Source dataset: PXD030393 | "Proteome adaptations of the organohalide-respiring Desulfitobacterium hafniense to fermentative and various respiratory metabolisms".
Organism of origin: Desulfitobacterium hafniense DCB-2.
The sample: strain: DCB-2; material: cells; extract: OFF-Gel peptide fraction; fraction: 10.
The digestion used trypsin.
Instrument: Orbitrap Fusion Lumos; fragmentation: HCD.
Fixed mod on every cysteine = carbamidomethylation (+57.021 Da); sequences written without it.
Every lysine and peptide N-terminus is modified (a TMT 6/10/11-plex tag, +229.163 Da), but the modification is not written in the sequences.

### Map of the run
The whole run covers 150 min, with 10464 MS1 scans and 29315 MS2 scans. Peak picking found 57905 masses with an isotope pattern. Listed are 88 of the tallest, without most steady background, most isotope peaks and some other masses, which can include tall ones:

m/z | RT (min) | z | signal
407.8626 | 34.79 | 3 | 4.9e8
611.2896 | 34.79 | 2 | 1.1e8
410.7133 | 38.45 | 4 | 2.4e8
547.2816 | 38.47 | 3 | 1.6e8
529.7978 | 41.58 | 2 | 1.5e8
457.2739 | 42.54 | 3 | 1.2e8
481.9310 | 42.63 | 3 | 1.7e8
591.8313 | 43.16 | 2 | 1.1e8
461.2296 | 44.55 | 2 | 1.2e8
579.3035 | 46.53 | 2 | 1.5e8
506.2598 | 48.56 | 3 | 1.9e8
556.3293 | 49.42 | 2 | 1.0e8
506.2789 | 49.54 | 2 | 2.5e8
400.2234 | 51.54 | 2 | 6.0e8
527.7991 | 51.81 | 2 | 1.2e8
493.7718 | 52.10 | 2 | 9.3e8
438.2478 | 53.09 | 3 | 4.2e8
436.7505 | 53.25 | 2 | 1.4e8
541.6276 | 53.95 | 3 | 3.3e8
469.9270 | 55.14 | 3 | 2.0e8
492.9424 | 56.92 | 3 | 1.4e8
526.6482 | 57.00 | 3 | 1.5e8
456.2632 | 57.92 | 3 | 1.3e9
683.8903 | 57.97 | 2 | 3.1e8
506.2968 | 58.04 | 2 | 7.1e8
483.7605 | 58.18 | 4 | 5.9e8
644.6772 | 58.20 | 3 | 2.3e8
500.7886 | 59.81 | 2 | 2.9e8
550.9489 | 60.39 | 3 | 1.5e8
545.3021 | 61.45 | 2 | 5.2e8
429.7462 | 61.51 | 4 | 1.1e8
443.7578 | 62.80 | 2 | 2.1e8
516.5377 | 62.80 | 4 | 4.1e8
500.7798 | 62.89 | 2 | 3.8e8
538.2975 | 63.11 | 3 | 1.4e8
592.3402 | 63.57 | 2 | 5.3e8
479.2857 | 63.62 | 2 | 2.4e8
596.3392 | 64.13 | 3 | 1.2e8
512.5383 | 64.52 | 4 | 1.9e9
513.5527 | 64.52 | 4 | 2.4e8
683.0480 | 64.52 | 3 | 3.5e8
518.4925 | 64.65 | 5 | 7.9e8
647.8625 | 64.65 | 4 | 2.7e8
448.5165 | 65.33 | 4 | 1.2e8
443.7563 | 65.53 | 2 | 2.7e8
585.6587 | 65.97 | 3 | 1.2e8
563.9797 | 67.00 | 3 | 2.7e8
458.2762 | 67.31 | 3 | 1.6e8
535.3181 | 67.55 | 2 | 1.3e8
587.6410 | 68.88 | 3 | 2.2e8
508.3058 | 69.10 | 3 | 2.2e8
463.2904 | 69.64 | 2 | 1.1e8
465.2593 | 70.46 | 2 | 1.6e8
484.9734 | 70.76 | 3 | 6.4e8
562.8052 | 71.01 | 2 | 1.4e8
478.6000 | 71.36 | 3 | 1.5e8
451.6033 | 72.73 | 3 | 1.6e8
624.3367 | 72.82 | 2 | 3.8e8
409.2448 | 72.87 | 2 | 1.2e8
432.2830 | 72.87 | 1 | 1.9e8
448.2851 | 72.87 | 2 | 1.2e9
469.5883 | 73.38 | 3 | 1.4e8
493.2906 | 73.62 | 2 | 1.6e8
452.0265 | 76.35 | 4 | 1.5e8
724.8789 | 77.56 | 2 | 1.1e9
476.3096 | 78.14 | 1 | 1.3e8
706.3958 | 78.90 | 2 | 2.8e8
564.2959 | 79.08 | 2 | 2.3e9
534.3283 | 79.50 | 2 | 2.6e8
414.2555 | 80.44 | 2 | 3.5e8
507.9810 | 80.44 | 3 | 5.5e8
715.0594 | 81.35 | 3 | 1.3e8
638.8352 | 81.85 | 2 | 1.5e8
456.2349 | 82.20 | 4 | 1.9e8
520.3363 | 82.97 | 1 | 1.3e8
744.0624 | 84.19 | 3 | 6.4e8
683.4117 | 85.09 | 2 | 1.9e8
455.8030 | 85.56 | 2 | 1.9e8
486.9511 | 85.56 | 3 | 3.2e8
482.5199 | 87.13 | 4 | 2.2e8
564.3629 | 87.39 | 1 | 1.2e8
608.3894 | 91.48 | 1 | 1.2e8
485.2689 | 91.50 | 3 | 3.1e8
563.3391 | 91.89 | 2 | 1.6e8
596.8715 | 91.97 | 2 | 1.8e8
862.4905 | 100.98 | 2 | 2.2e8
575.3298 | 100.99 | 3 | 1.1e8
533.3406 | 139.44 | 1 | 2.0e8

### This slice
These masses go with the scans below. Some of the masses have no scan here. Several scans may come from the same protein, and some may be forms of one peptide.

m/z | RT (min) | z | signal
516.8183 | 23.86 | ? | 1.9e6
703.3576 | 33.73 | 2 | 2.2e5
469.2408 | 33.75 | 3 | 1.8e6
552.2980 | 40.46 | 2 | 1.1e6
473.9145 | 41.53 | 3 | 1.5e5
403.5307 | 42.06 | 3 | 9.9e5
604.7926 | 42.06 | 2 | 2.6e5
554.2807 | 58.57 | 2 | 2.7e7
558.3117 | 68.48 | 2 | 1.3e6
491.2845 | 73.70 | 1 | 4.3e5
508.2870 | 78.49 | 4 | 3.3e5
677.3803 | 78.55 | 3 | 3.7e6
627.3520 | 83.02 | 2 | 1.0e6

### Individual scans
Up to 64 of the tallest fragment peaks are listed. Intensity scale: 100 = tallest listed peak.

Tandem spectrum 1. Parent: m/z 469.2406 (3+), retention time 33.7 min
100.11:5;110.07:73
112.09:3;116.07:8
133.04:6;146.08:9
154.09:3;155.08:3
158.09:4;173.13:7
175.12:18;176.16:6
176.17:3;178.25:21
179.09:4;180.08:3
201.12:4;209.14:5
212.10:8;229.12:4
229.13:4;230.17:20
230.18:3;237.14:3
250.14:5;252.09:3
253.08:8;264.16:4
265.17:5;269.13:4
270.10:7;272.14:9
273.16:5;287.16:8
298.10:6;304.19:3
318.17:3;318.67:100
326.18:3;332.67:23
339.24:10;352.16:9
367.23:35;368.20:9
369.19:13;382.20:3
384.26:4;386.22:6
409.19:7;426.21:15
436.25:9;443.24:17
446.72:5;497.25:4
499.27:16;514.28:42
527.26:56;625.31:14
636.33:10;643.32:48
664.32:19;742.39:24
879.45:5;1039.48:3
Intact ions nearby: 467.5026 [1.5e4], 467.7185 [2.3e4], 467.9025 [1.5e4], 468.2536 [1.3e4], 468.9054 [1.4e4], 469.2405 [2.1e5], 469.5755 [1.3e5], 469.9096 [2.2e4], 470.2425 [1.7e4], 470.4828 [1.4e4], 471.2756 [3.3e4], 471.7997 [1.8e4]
Fragment annotation:
| m/z | ion |
|---|---|
| 110.07 | immonium H |
| 112.09 | immonium R-NH3 |
| 133.04 | immonium C(cam) |
| 155.08 | internal-GP |
| 158.09 | y1-NH3 |
| 175.12 | y1 |
| 201.12 | internal-VE-CO |
| 209.14 | internal-HV-CO |
| 212.10 | internal-PN |
| 229.12 | internal-VE |
| 230.17 | tag ion |
| 237.14 | internal-HV |
| 269.13 | internal-GPN |
| 270.10 | internal-CH-CO |
| 272.14 | y2-NH3 |
| 298.10 | internal-CH |
| 332.67 | b3^2+ |
| 339.24 | a1 |
| 367.23 | b1 |
| 369.19 | y3-NH3 |
| 382.20 | b4^2+ |
| 386.22 | y3 |
| 426.21 | y4-NH3 |
| 443.24 | y4 |
| 446.72 | b5^2+ |
| 497.25 | y5-NH3 |
| 499.27 | a2 |
| 514.28 | y5 |
| 527.26 | b2 |
| 625.31 | y6-H2O |
| 636.33 | a3 |
| 643.32 | y6 |
| 664.32 | b3 |
| 742.39 | y7 |
| 879.45 | y8 |
| 1039.48 | y9 |
Ranking:
1) HCHVEAGPNR	confident, 99%

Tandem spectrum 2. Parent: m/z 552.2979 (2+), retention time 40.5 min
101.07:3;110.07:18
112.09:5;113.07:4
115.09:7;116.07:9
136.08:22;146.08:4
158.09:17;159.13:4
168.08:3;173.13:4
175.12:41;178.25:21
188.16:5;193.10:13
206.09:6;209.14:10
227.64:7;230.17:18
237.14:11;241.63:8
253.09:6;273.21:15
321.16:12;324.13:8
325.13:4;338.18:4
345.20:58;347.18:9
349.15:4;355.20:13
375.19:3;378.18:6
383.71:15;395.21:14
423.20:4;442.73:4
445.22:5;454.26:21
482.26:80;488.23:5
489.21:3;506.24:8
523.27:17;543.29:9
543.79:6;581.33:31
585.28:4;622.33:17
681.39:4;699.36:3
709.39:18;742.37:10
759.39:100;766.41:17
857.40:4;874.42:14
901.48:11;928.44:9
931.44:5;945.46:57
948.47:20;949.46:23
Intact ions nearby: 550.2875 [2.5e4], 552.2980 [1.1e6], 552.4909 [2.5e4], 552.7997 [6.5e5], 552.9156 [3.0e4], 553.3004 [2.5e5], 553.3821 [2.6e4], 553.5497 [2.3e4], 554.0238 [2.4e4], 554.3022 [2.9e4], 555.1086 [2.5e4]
Fragment annotation:
| m/z | ion |
|---|---|
| 101.07 | immonium Q |
| 110.07 | immonium H |
| 112.09 | immonium R-NH3 |
| 136.08 | immonium Y |
| 158.09 | y1-NH3 |
| 175.12 | y1 |
| 209.14 | internal-HV-CO |
| 230.17 | tag ion |
| 237.14 | internal-HV |
| 321.16 | y2-NH3 |
| 338.18 | y2 |
| 345.20 | b1 |
| 349.15 | internal-QGY |
| 355.20 | b4^2+ |
| 375.19 | b5-NH3^2+ |
| 378.18 | y3-NH3 |
| 383.71 | b5^2+ |
| 395.21 | y3 |
| 454.26 | a2 |
| 482.26 | b2 |
| 506.24 | y4-NH3 |
| 523.27 | y4 |
| 543.29 | prec-H2O^2+ |
| 543.79 | prec-NH3^2+ |
| 581.33 | b3 |
| 622.33 | y5 |
| 681.39 | a4 |
| 709.39 | b4 |
| 742.37 | y6-NH3 |
| 759.39 | y6 |
| 766.41 | b5 |
Ranking:
1) DHVQGYR	confident, 99%

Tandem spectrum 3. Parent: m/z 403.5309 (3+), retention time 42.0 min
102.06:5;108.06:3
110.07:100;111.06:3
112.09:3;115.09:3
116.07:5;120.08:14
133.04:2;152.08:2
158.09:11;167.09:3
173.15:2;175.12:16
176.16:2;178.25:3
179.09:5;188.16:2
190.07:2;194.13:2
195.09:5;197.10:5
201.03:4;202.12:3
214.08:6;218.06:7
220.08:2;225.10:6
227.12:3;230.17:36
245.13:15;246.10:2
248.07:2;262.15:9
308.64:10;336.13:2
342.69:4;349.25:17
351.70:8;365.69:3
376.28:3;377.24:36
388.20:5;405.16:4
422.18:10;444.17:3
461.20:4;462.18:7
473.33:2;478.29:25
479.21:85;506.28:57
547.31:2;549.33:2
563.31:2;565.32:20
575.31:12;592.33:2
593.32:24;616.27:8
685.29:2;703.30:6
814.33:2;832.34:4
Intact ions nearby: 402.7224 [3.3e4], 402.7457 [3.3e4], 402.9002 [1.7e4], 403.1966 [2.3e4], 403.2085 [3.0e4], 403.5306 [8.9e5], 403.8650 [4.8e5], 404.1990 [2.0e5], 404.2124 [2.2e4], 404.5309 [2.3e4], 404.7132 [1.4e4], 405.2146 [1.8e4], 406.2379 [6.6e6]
Fragment annotation:
| m/z | ion |
|---|---|
| 102.06 | immonium E |
| 110.07 | immonium H |
| 112.09 | immonium R-NH3 |
| 120.08 | immonium F |
| 133.04 | immonium C(cam) |
| 158.09 | y1-NH3 |
| 167.09 | internal-HG-CO |
| 175.12 | y1 |
| 190.07 | internal-GC-CO |
| 195.09 | internal-HG |
| 197.10 | internal-SH-CO |
| 218.06 | internal-GC |
| 220.08 | internal-CS-CO |
| 225.10 | internal-SH |
| 230.17 | tag ion |
| 245.13 | y2-NH3 |
| 248.07 | internal-CS |
| 262.15 | y2 |
| 308.64 | y5^2+ |
| 349.25 | a1 |
| 365.69 | b4^2+ |
| 377.24 | b1 |
| 405.16 | y3-NH3 |
| 422.18 | y3 |
| 461.20 | y4-H2O |
| 462.18 | y4-NH3 |
| 478.29 | a2 |
| 479.21 | y4 |
| 506.28 | b2 |
| 565.32 | a3 |
| 575.31 | b3-H2O |
| 593.32 | b3 |
| 616.27 | y5 |
| 685.29 | y6-H2O |
| 703.30 | y6 |
| 814.33 | y7-H2O |
| 832.34 | y7 |
Ranking:
1) FESHGCSR	confident, 99%

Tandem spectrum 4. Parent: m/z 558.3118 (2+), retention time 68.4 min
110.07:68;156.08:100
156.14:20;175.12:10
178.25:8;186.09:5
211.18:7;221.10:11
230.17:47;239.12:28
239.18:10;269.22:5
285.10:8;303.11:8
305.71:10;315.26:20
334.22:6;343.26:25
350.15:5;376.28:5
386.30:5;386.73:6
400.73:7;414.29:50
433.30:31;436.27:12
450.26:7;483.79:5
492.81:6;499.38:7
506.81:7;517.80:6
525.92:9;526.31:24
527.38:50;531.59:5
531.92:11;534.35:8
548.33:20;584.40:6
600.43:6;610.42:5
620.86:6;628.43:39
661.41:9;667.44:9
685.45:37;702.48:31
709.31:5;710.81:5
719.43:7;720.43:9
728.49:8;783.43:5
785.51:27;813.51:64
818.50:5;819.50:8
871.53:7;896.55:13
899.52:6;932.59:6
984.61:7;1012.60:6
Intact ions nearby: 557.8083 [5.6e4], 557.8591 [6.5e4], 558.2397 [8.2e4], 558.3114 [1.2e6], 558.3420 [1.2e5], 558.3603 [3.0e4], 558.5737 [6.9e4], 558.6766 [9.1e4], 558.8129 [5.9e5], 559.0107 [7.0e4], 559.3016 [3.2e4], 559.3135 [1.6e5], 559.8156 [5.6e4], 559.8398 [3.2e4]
Fragment annotation:
| m/z | ion |
|---|---|
| 110.07 | immonium H |
| 156.08 | y1 |
| 186.09 | internal-GQ |
| 230.17 | tag ion |
| 239.12 | y2-CH4SO |
| 285.10 | y2-H2O |
| 303.11 | y2 |
| 315.26 | a1 |
| 343.26 | b1 |
| 386.30 | a2 |
| 414.29 | b2 |
| 499.38 | a3 |
| 526.31 | prec-CH4SO^2+ |
| 527.38 | b3 |
| 600.43 | a4 |
| 610.42 | b4-H2O |
| 628.43 | b4 |
| 667.44 | b5-H2O |
| 685.45 | b5 |
| 785.51 | a6 |
| 813.51 | b6 |
| 896.55 | b7-CH4SO |
Ranking:
1) IALTGQM[Oxidation]H	confident, 99%

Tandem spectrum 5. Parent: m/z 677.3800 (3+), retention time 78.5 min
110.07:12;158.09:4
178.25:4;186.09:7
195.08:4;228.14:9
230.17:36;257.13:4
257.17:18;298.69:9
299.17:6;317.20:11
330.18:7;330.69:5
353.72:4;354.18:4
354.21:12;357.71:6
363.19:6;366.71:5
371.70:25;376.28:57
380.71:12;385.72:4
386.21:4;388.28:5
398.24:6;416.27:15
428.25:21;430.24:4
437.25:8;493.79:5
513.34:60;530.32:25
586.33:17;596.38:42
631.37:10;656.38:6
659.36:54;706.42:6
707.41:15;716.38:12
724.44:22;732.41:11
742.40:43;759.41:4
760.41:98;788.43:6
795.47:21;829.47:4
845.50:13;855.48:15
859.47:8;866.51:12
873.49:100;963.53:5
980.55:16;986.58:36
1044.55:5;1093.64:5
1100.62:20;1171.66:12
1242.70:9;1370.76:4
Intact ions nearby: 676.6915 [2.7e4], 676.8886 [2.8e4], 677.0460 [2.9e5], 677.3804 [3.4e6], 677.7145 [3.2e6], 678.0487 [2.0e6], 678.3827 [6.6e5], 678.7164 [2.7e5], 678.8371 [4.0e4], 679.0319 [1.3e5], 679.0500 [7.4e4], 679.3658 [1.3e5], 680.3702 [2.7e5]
Fragment annotation:
| m/z | ion |
|---|---|
| 110.07 | immonium H |
| 158.09 | internal-NA-CO |
| 186.09 | internal-NA |
| 228.14 | internal-LN |
| 230.17 | tag ion |
| 257.13 | internal-NAA |
| 257.17 | y2^2+ |
| 298.69 | y3-CH4SO^2+ |
| 299.17 | internal-LNA |
| 317.20 | b1 |
| 330.69 | y3^2+ |
| 376.28 | y1 |
| 386.21 | y4-NH3^2+ |
| 388.28 | a2 |
| 398.24 | y5-CH4SO^2+ |
| 416.27 | b2 |
| 430.24 | y5^2+ |
| 513.34 | y2 |
| 530.32 | b3 |
| 596.38 | y3-CH4SO |
| 631.37 | a4 |
| 659.36 | b4 |
| 724.44 | y4-CH4SO |
| 732.41 | a5 |
| 742.40 | b5-H2O |
| 760.41 | b5 |
| 788.43 | y4 |
| 795.47 | y5-CH4SO |
| 845.50 | a6 |
| 855.48 | b6-H2O |
| 859.47 | y5 |
| 866.51 | y6-CH4SO |
| 873.49 | b6 |
| 980.55 | y7-CH4SO |
| 986.58 | b7 |
| 1044.55 | y7 |
| 1093.64 | y8-CH4SO |
| 1100.62 | b8 |
| 1171.66 | b9 |
| 1242.70 | b10 |
| 1370.76 | b11 |
Ranking:
1) SVNETLLNAAQM[Oxidation]HK	confident, 99%

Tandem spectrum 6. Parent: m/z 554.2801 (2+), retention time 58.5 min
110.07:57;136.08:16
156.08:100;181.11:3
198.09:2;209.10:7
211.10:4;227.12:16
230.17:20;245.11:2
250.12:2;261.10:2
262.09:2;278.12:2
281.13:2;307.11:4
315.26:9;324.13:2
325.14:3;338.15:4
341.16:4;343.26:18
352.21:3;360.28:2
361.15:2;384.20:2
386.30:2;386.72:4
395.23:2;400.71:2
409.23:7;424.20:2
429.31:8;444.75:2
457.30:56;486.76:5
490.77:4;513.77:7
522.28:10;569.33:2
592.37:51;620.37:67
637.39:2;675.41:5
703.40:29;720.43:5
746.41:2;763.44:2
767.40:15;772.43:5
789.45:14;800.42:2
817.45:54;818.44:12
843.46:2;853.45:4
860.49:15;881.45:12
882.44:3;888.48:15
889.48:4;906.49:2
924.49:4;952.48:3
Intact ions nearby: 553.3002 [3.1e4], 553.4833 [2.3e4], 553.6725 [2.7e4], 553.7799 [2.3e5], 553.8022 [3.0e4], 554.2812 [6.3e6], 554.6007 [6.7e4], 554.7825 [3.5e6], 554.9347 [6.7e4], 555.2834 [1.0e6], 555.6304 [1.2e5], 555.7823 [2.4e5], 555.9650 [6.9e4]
Fragment annotation:
| m/z | ion |
|---|---|
| 110.07 | immonium H |
| 136.08 | immonium Y |
| 156.08 | y1 |
| 209.10 | y2-H2O |
| 227.12 | y2 |
| 230.17 | tag ion |
| 250.12 | internal-NY-CO |
| 262.09 | internal-M[Oxidation]N |
| 278.12 | internal-NY |
| 315.26 | a1 |
| 324.13 | y3-NH3 |
| 341.16 | y3 |
| 343.26 | b1 |
| 424.20 | y4-CH4SO |
| 429.31 | a2 |
| 457.30 | b2 |
| 522.28 | prec-CH4SO^2+ |
| 592.37 | a3 |
| 620.37 | b3 |
| 703.40 | b4-CH4SO |
| 767.40 | b4 |
| 817.45 | b5-CH4SO |
| 853.45 | a5 |
| 881.45 | b5 |
| 888.48 | b6-CH4SO |
| 924.49 | a6 |
| 952.48 | b6 |
Ranking:
1) LNYM[Oxidation]NAH	confident, 99%

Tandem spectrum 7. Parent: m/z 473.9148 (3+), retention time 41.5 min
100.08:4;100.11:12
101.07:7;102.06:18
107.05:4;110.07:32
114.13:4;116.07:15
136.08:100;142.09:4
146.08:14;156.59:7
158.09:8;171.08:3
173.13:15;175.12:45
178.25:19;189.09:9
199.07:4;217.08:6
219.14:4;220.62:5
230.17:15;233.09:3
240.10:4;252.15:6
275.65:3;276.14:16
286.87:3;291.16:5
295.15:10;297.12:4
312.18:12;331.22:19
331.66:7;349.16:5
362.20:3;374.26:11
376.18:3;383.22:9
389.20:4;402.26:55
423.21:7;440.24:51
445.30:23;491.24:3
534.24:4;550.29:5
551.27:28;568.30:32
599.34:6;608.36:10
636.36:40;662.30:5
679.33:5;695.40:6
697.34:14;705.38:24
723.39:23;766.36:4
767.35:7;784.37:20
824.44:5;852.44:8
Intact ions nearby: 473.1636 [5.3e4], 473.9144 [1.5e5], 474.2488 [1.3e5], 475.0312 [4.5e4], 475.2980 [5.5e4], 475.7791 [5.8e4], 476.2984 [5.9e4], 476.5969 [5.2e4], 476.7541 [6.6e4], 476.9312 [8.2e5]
Fragment annotation:
| m/z | ion |
|---|---|
| 101.07 | immonium Q |
| 110.07 | immonium H |
| 136.08 | immonium Y |
| 156.59 | y2^2+ |
| 158.09 | y1-NH3 |
| 175.12 | y1 |
| 189.09 | internal-SQ[Deamidated]-CO |
| 199.07 | internal-SQ[Deamidated]-H2O |
| 217.08 | internal-SQ[Deamidated] |
| 220.62 | y4^2+ |
| 230.17 | tag ion |
| 276.14 | y5-NH3^2+ |
| 295.15 | y2-NH3 |
| 312.18 | y2 |
| 331.22 | b1 |
| 374.26 | a2 |
| 383.22 | y3 |
| 402.26 | b2 |
| 423.21 | y4-NH3 |
| 440.24 | y4 |
| 445.30 | a3 |
| 551.27 | y5-NH3 |
| 568.30 | y5 |
| 608.36 | a4 |
| 636.36 | b4 |
| 695.40 | a5 |
| 697.34 | y6 |
| 705.38 | b5-H2O |
| 723.39 | b5 |
| 766.36 | y7-H2O |
| 767.35 | y7-NH3 |
| 784.37 | y7 |
| 824.44 | a6 |
| 852.44 | b6 |
Ranking:
1) TAAYSQ[Deamidated]QGAHR	confident, 99%

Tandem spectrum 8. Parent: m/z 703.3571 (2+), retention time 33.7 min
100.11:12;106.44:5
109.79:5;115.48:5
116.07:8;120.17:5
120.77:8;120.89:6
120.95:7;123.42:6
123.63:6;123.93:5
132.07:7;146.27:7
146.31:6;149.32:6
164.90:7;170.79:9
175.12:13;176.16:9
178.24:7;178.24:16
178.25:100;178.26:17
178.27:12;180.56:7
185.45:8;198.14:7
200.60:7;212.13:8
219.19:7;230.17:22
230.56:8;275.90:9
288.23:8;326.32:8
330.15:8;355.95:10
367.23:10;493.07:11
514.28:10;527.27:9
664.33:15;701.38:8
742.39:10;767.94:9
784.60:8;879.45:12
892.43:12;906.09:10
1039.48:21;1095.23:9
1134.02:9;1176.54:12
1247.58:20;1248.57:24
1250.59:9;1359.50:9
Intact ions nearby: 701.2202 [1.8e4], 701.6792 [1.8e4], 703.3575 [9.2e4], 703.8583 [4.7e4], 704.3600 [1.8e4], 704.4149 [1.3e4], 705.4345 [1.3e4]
Same neutral mass as scan 1, at another charge and at about the same time. Shared peaks include scan 1's b1, b2, b3, y1, y5, y7, y8 and y9.
Fragment annotation:
| m/z | ion |
|---|---|
| 175.12 | y1 |
| 230.17 | tag ion |
| 367.23 | b1 |
| 514.28 | y5 |
| 527.27 | b2 |
| 664.33 | b3 |
| 742.39 | y7 |
| 879.45 | y8 |
| 892.43 | b5 |
| 1039.48 | y9 |
Ranking:
1) HCHVEAGPNR	confident, 99%

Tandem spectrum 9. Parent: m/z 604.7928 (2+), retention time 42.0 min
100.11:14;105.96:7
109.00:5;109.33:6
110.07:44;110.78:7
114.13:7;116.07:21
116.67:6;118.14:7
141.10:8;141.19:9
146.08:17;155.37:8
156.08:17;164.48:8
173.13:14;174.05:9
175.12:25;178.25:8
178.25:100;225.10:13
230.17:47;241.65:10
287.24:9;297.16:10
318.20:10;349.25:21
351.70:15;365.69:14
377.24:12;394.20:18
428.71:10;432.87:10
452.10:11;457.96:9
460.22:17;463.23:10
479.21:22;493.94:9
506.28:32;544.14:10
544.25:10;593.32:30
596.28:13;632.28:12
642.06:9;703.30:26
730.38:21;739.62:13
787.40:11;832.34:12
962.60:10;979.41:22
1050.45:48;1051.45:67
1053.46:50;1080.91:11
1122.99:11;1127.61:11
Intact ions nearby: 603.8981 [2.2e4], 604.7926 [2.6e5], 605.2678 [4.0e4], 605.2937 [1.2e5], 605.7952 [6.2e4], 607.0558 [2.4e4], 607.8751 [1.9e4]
The same neutral mass as scan 3, at another charge and at about the same time. The peaks in common include that scan's b1, b2, b3, b4^2+, y1, y4, y6 and y7.
Fragment annotation:
| m/z | ion |
|---|---|
| 110.07 | immonium H |
| 175.12 | y1 |
| 230.17 | tag ion |
| 349.25 | a1 |
| 365.69 | b4^2+ |
| 377.24 | b1 |
| 394.20 | b5^2+ |
| 479.21 | y4 |
| 506.28 | b2 |
| 593.32 | b3 |
| 596.28 | prec-NH3^2+ |
| 703.30 | y6 |
| 730.38 | b4 |
| 787.40 | b5 |
| 832.34 | y7 |
Ranking:
1) FESHGCSR	confident, 99%

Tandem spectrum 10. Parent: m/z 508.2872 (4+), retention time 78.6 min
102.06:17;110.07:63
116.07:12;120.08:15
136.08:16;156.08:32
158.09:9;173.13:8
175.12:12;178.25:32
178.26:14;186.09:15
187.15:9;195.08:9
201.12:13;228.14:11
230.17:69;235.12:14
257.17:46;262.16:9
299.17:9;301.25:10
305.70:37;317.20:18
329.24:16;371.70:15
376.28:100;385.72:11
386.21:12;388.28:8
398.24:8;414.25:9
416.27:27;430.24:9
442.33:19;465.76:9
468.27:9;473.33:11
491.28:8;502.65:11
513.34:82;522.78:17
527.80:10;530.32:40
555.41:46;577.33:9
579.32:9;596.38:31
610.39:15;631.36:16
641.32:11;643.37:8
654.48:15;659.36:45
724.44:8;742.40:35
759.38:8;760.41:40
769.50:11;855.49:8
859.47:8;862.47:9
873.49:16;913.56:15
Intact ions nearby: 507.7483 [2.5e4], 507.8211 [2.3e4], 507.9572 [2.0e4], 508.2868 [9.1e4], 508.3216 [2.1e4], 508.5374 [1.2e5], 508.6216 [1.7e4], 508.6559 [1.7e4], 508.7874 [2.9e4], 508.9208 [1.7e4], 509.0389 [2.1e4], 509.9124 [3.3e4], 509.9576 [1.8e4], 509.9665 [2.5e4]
The same neutral mass as scan 5, at another charge and at about the same time. Shared peaks include scan 5's b4, b5, b6, y1, y2, y2^2+, y5 and y5^2+.
Fragment annotation:
| m/z | ion |
|---|---|
| 102.06 | immonium E |
| 110.07 | immonium H |
| 158.09 | internal-NA-CO |
| 186.09 | internal-NA |
| 228.14 | internal-LN |
| 230.17 | tag ion |
| 257.17 | y2^2+ |
| 299.17 | internal-LNA |
| 317.20 | b1 |
| 376.28 | y1 |
| 386.21 | y4-NH3^2+ |
| 388.28 | a2 |
| 398.24 | y5-CH4SO^2+ |
| 416.27 | b2 |
| 430.24 | y5^2+ |
| 465.76 | y6^2+ |
| 513.34 | y2 |
| 522.78 | y7^2+ |
| 530.32 | b3 |
| 579.32 | y8^2+ |
| 596.38 | y3-CH4SO |
| 631.36 | a4 |
| 659.36 | b4 |
| 724.44 | y4-CH4SO |
| 742.40 | b5-H2O |
| 760.41 | b5 |
| 855.49 | b6-H2O |
| 859.47 | y5 |
| 873.49 | b6 |
Ranking:
1) SVNETLLNAAQM[Oxidation]HK	confident, 99%

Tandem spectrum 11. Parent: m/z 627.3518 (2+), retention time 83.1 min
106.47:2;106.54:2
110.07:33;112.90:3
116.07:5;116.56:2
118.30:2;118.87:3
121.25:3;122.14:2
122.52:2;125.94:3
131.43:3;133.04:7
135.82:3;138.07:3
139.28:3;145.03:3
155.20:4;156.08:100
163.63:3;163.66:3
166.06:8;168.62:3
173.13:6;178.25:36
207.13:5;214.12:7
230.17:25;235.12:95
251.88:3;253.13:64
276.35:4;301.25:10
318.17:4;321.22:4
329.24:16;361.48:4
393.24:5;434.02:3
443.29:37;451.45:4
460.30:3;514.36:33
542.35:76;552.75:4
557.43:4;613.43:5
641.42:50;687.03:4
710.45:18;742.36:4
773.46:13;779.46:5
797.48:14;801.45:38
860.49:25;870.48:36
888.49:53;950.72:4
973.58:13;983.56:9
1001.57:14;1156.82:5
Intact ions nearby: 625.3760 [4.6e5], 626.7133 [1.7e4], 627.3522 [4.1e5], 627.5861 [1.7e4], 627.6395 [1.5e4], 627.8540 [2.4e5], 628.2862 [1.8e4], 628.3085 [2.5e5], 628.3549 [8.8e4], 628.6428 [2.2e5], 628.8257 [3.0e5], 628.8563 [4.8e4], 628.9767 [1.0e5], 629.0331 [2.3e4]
Fragment annotation:
| m/z | ion |
|---|---|
| 110.07 | immonium H |
| 133.04 | immonium C(cam) |
| 138.07 | y1-H2O |
| 156.08 | y1 |
| 214.12 | internal-NV |
| 230.17 | tag ion |
| 235.12 | y2-H2O |
| 253.13 | y2 |
| 301.25 | a1 |
| 329.24 | b1 |
| 443.29 | b2 |
| 514.36 | a3 |
| 542.35 | b3 |
| 613.43 | a4 |
| 641.42 | b4 |
| 773.46 | a5 |
| 801.45 | b5 |
| 860.49 | a6 |
| 870.48 | b6-H2O |
| 888.49 | b6 |
| 973.58 | a7 |
| 983.56 | b7-H2O |
| 1001.57 | b7 |
Ranking:
1) VNVVCSLPH	confident, 99%

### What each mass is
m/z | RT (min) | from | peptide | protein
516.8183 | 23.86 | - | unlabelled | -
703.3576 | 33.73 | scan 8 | HCHVEAGPNR | Radical SAM domain protein (B8FS89)
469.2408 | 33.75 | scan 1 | HCHVEAGPNR | Radical SAM domain protein (B8FS89)
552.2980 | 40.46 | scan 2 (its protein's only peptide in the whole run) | DHVQGYR | Protein DltD (B8FZF3) (rests on one peptide)
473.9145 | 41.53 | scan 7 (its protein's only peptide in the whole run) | TAAYSQ[Deamidated]QGAHR | DEAD/DEAH box helicase domain protein (B8FPB9) (rests on one peptide)
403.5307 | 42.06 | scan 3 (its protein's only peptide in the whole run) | FESHGCSR | Urocanate reductase (B8FUZ4) (rests on one peptide)
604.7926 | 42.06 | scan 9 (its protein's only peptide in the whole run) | FESHGCSR | Urocanate reductase (B8FUZ4) (rests on one peptide)
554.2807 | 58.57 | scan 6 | LNYM[Oxidation]NAH | gltX
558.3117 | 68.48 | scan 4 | IALTGQM[Oxidation]H | gltX
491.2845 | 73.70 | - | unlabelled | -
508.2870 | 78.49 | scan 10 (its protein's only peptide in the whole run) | SVNETLLNAAQM[Oxidation]HK | Nitrite and sulphite reductase 4Fe-4S region (B8FZY6) (rests on one peptide)
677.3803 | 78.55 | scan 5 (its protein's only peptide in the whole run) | SVNETLLNAAQM[Oxidation]HK | Nitrite and sulphite reductase 4Fe-4S region (B8FZY6) (rests on one peptide)
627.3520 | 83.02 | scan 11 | VNVVCSLPH | Radical SAM domain protein (B8FS89)

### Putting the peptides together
- Scans 1, 8 and 11: 2 peptides of Radical SAM domain protein (Dhaf_3861, B8FS89). These scans cover residues 48-57 and 134-142 of its 327 residues.
- Scans 4 and 6: 2 peptides of Glutamate--tRNA ligase (gltX, Q250Q8). These scans cover residues 316-322 and 450-457 of its 488 residues.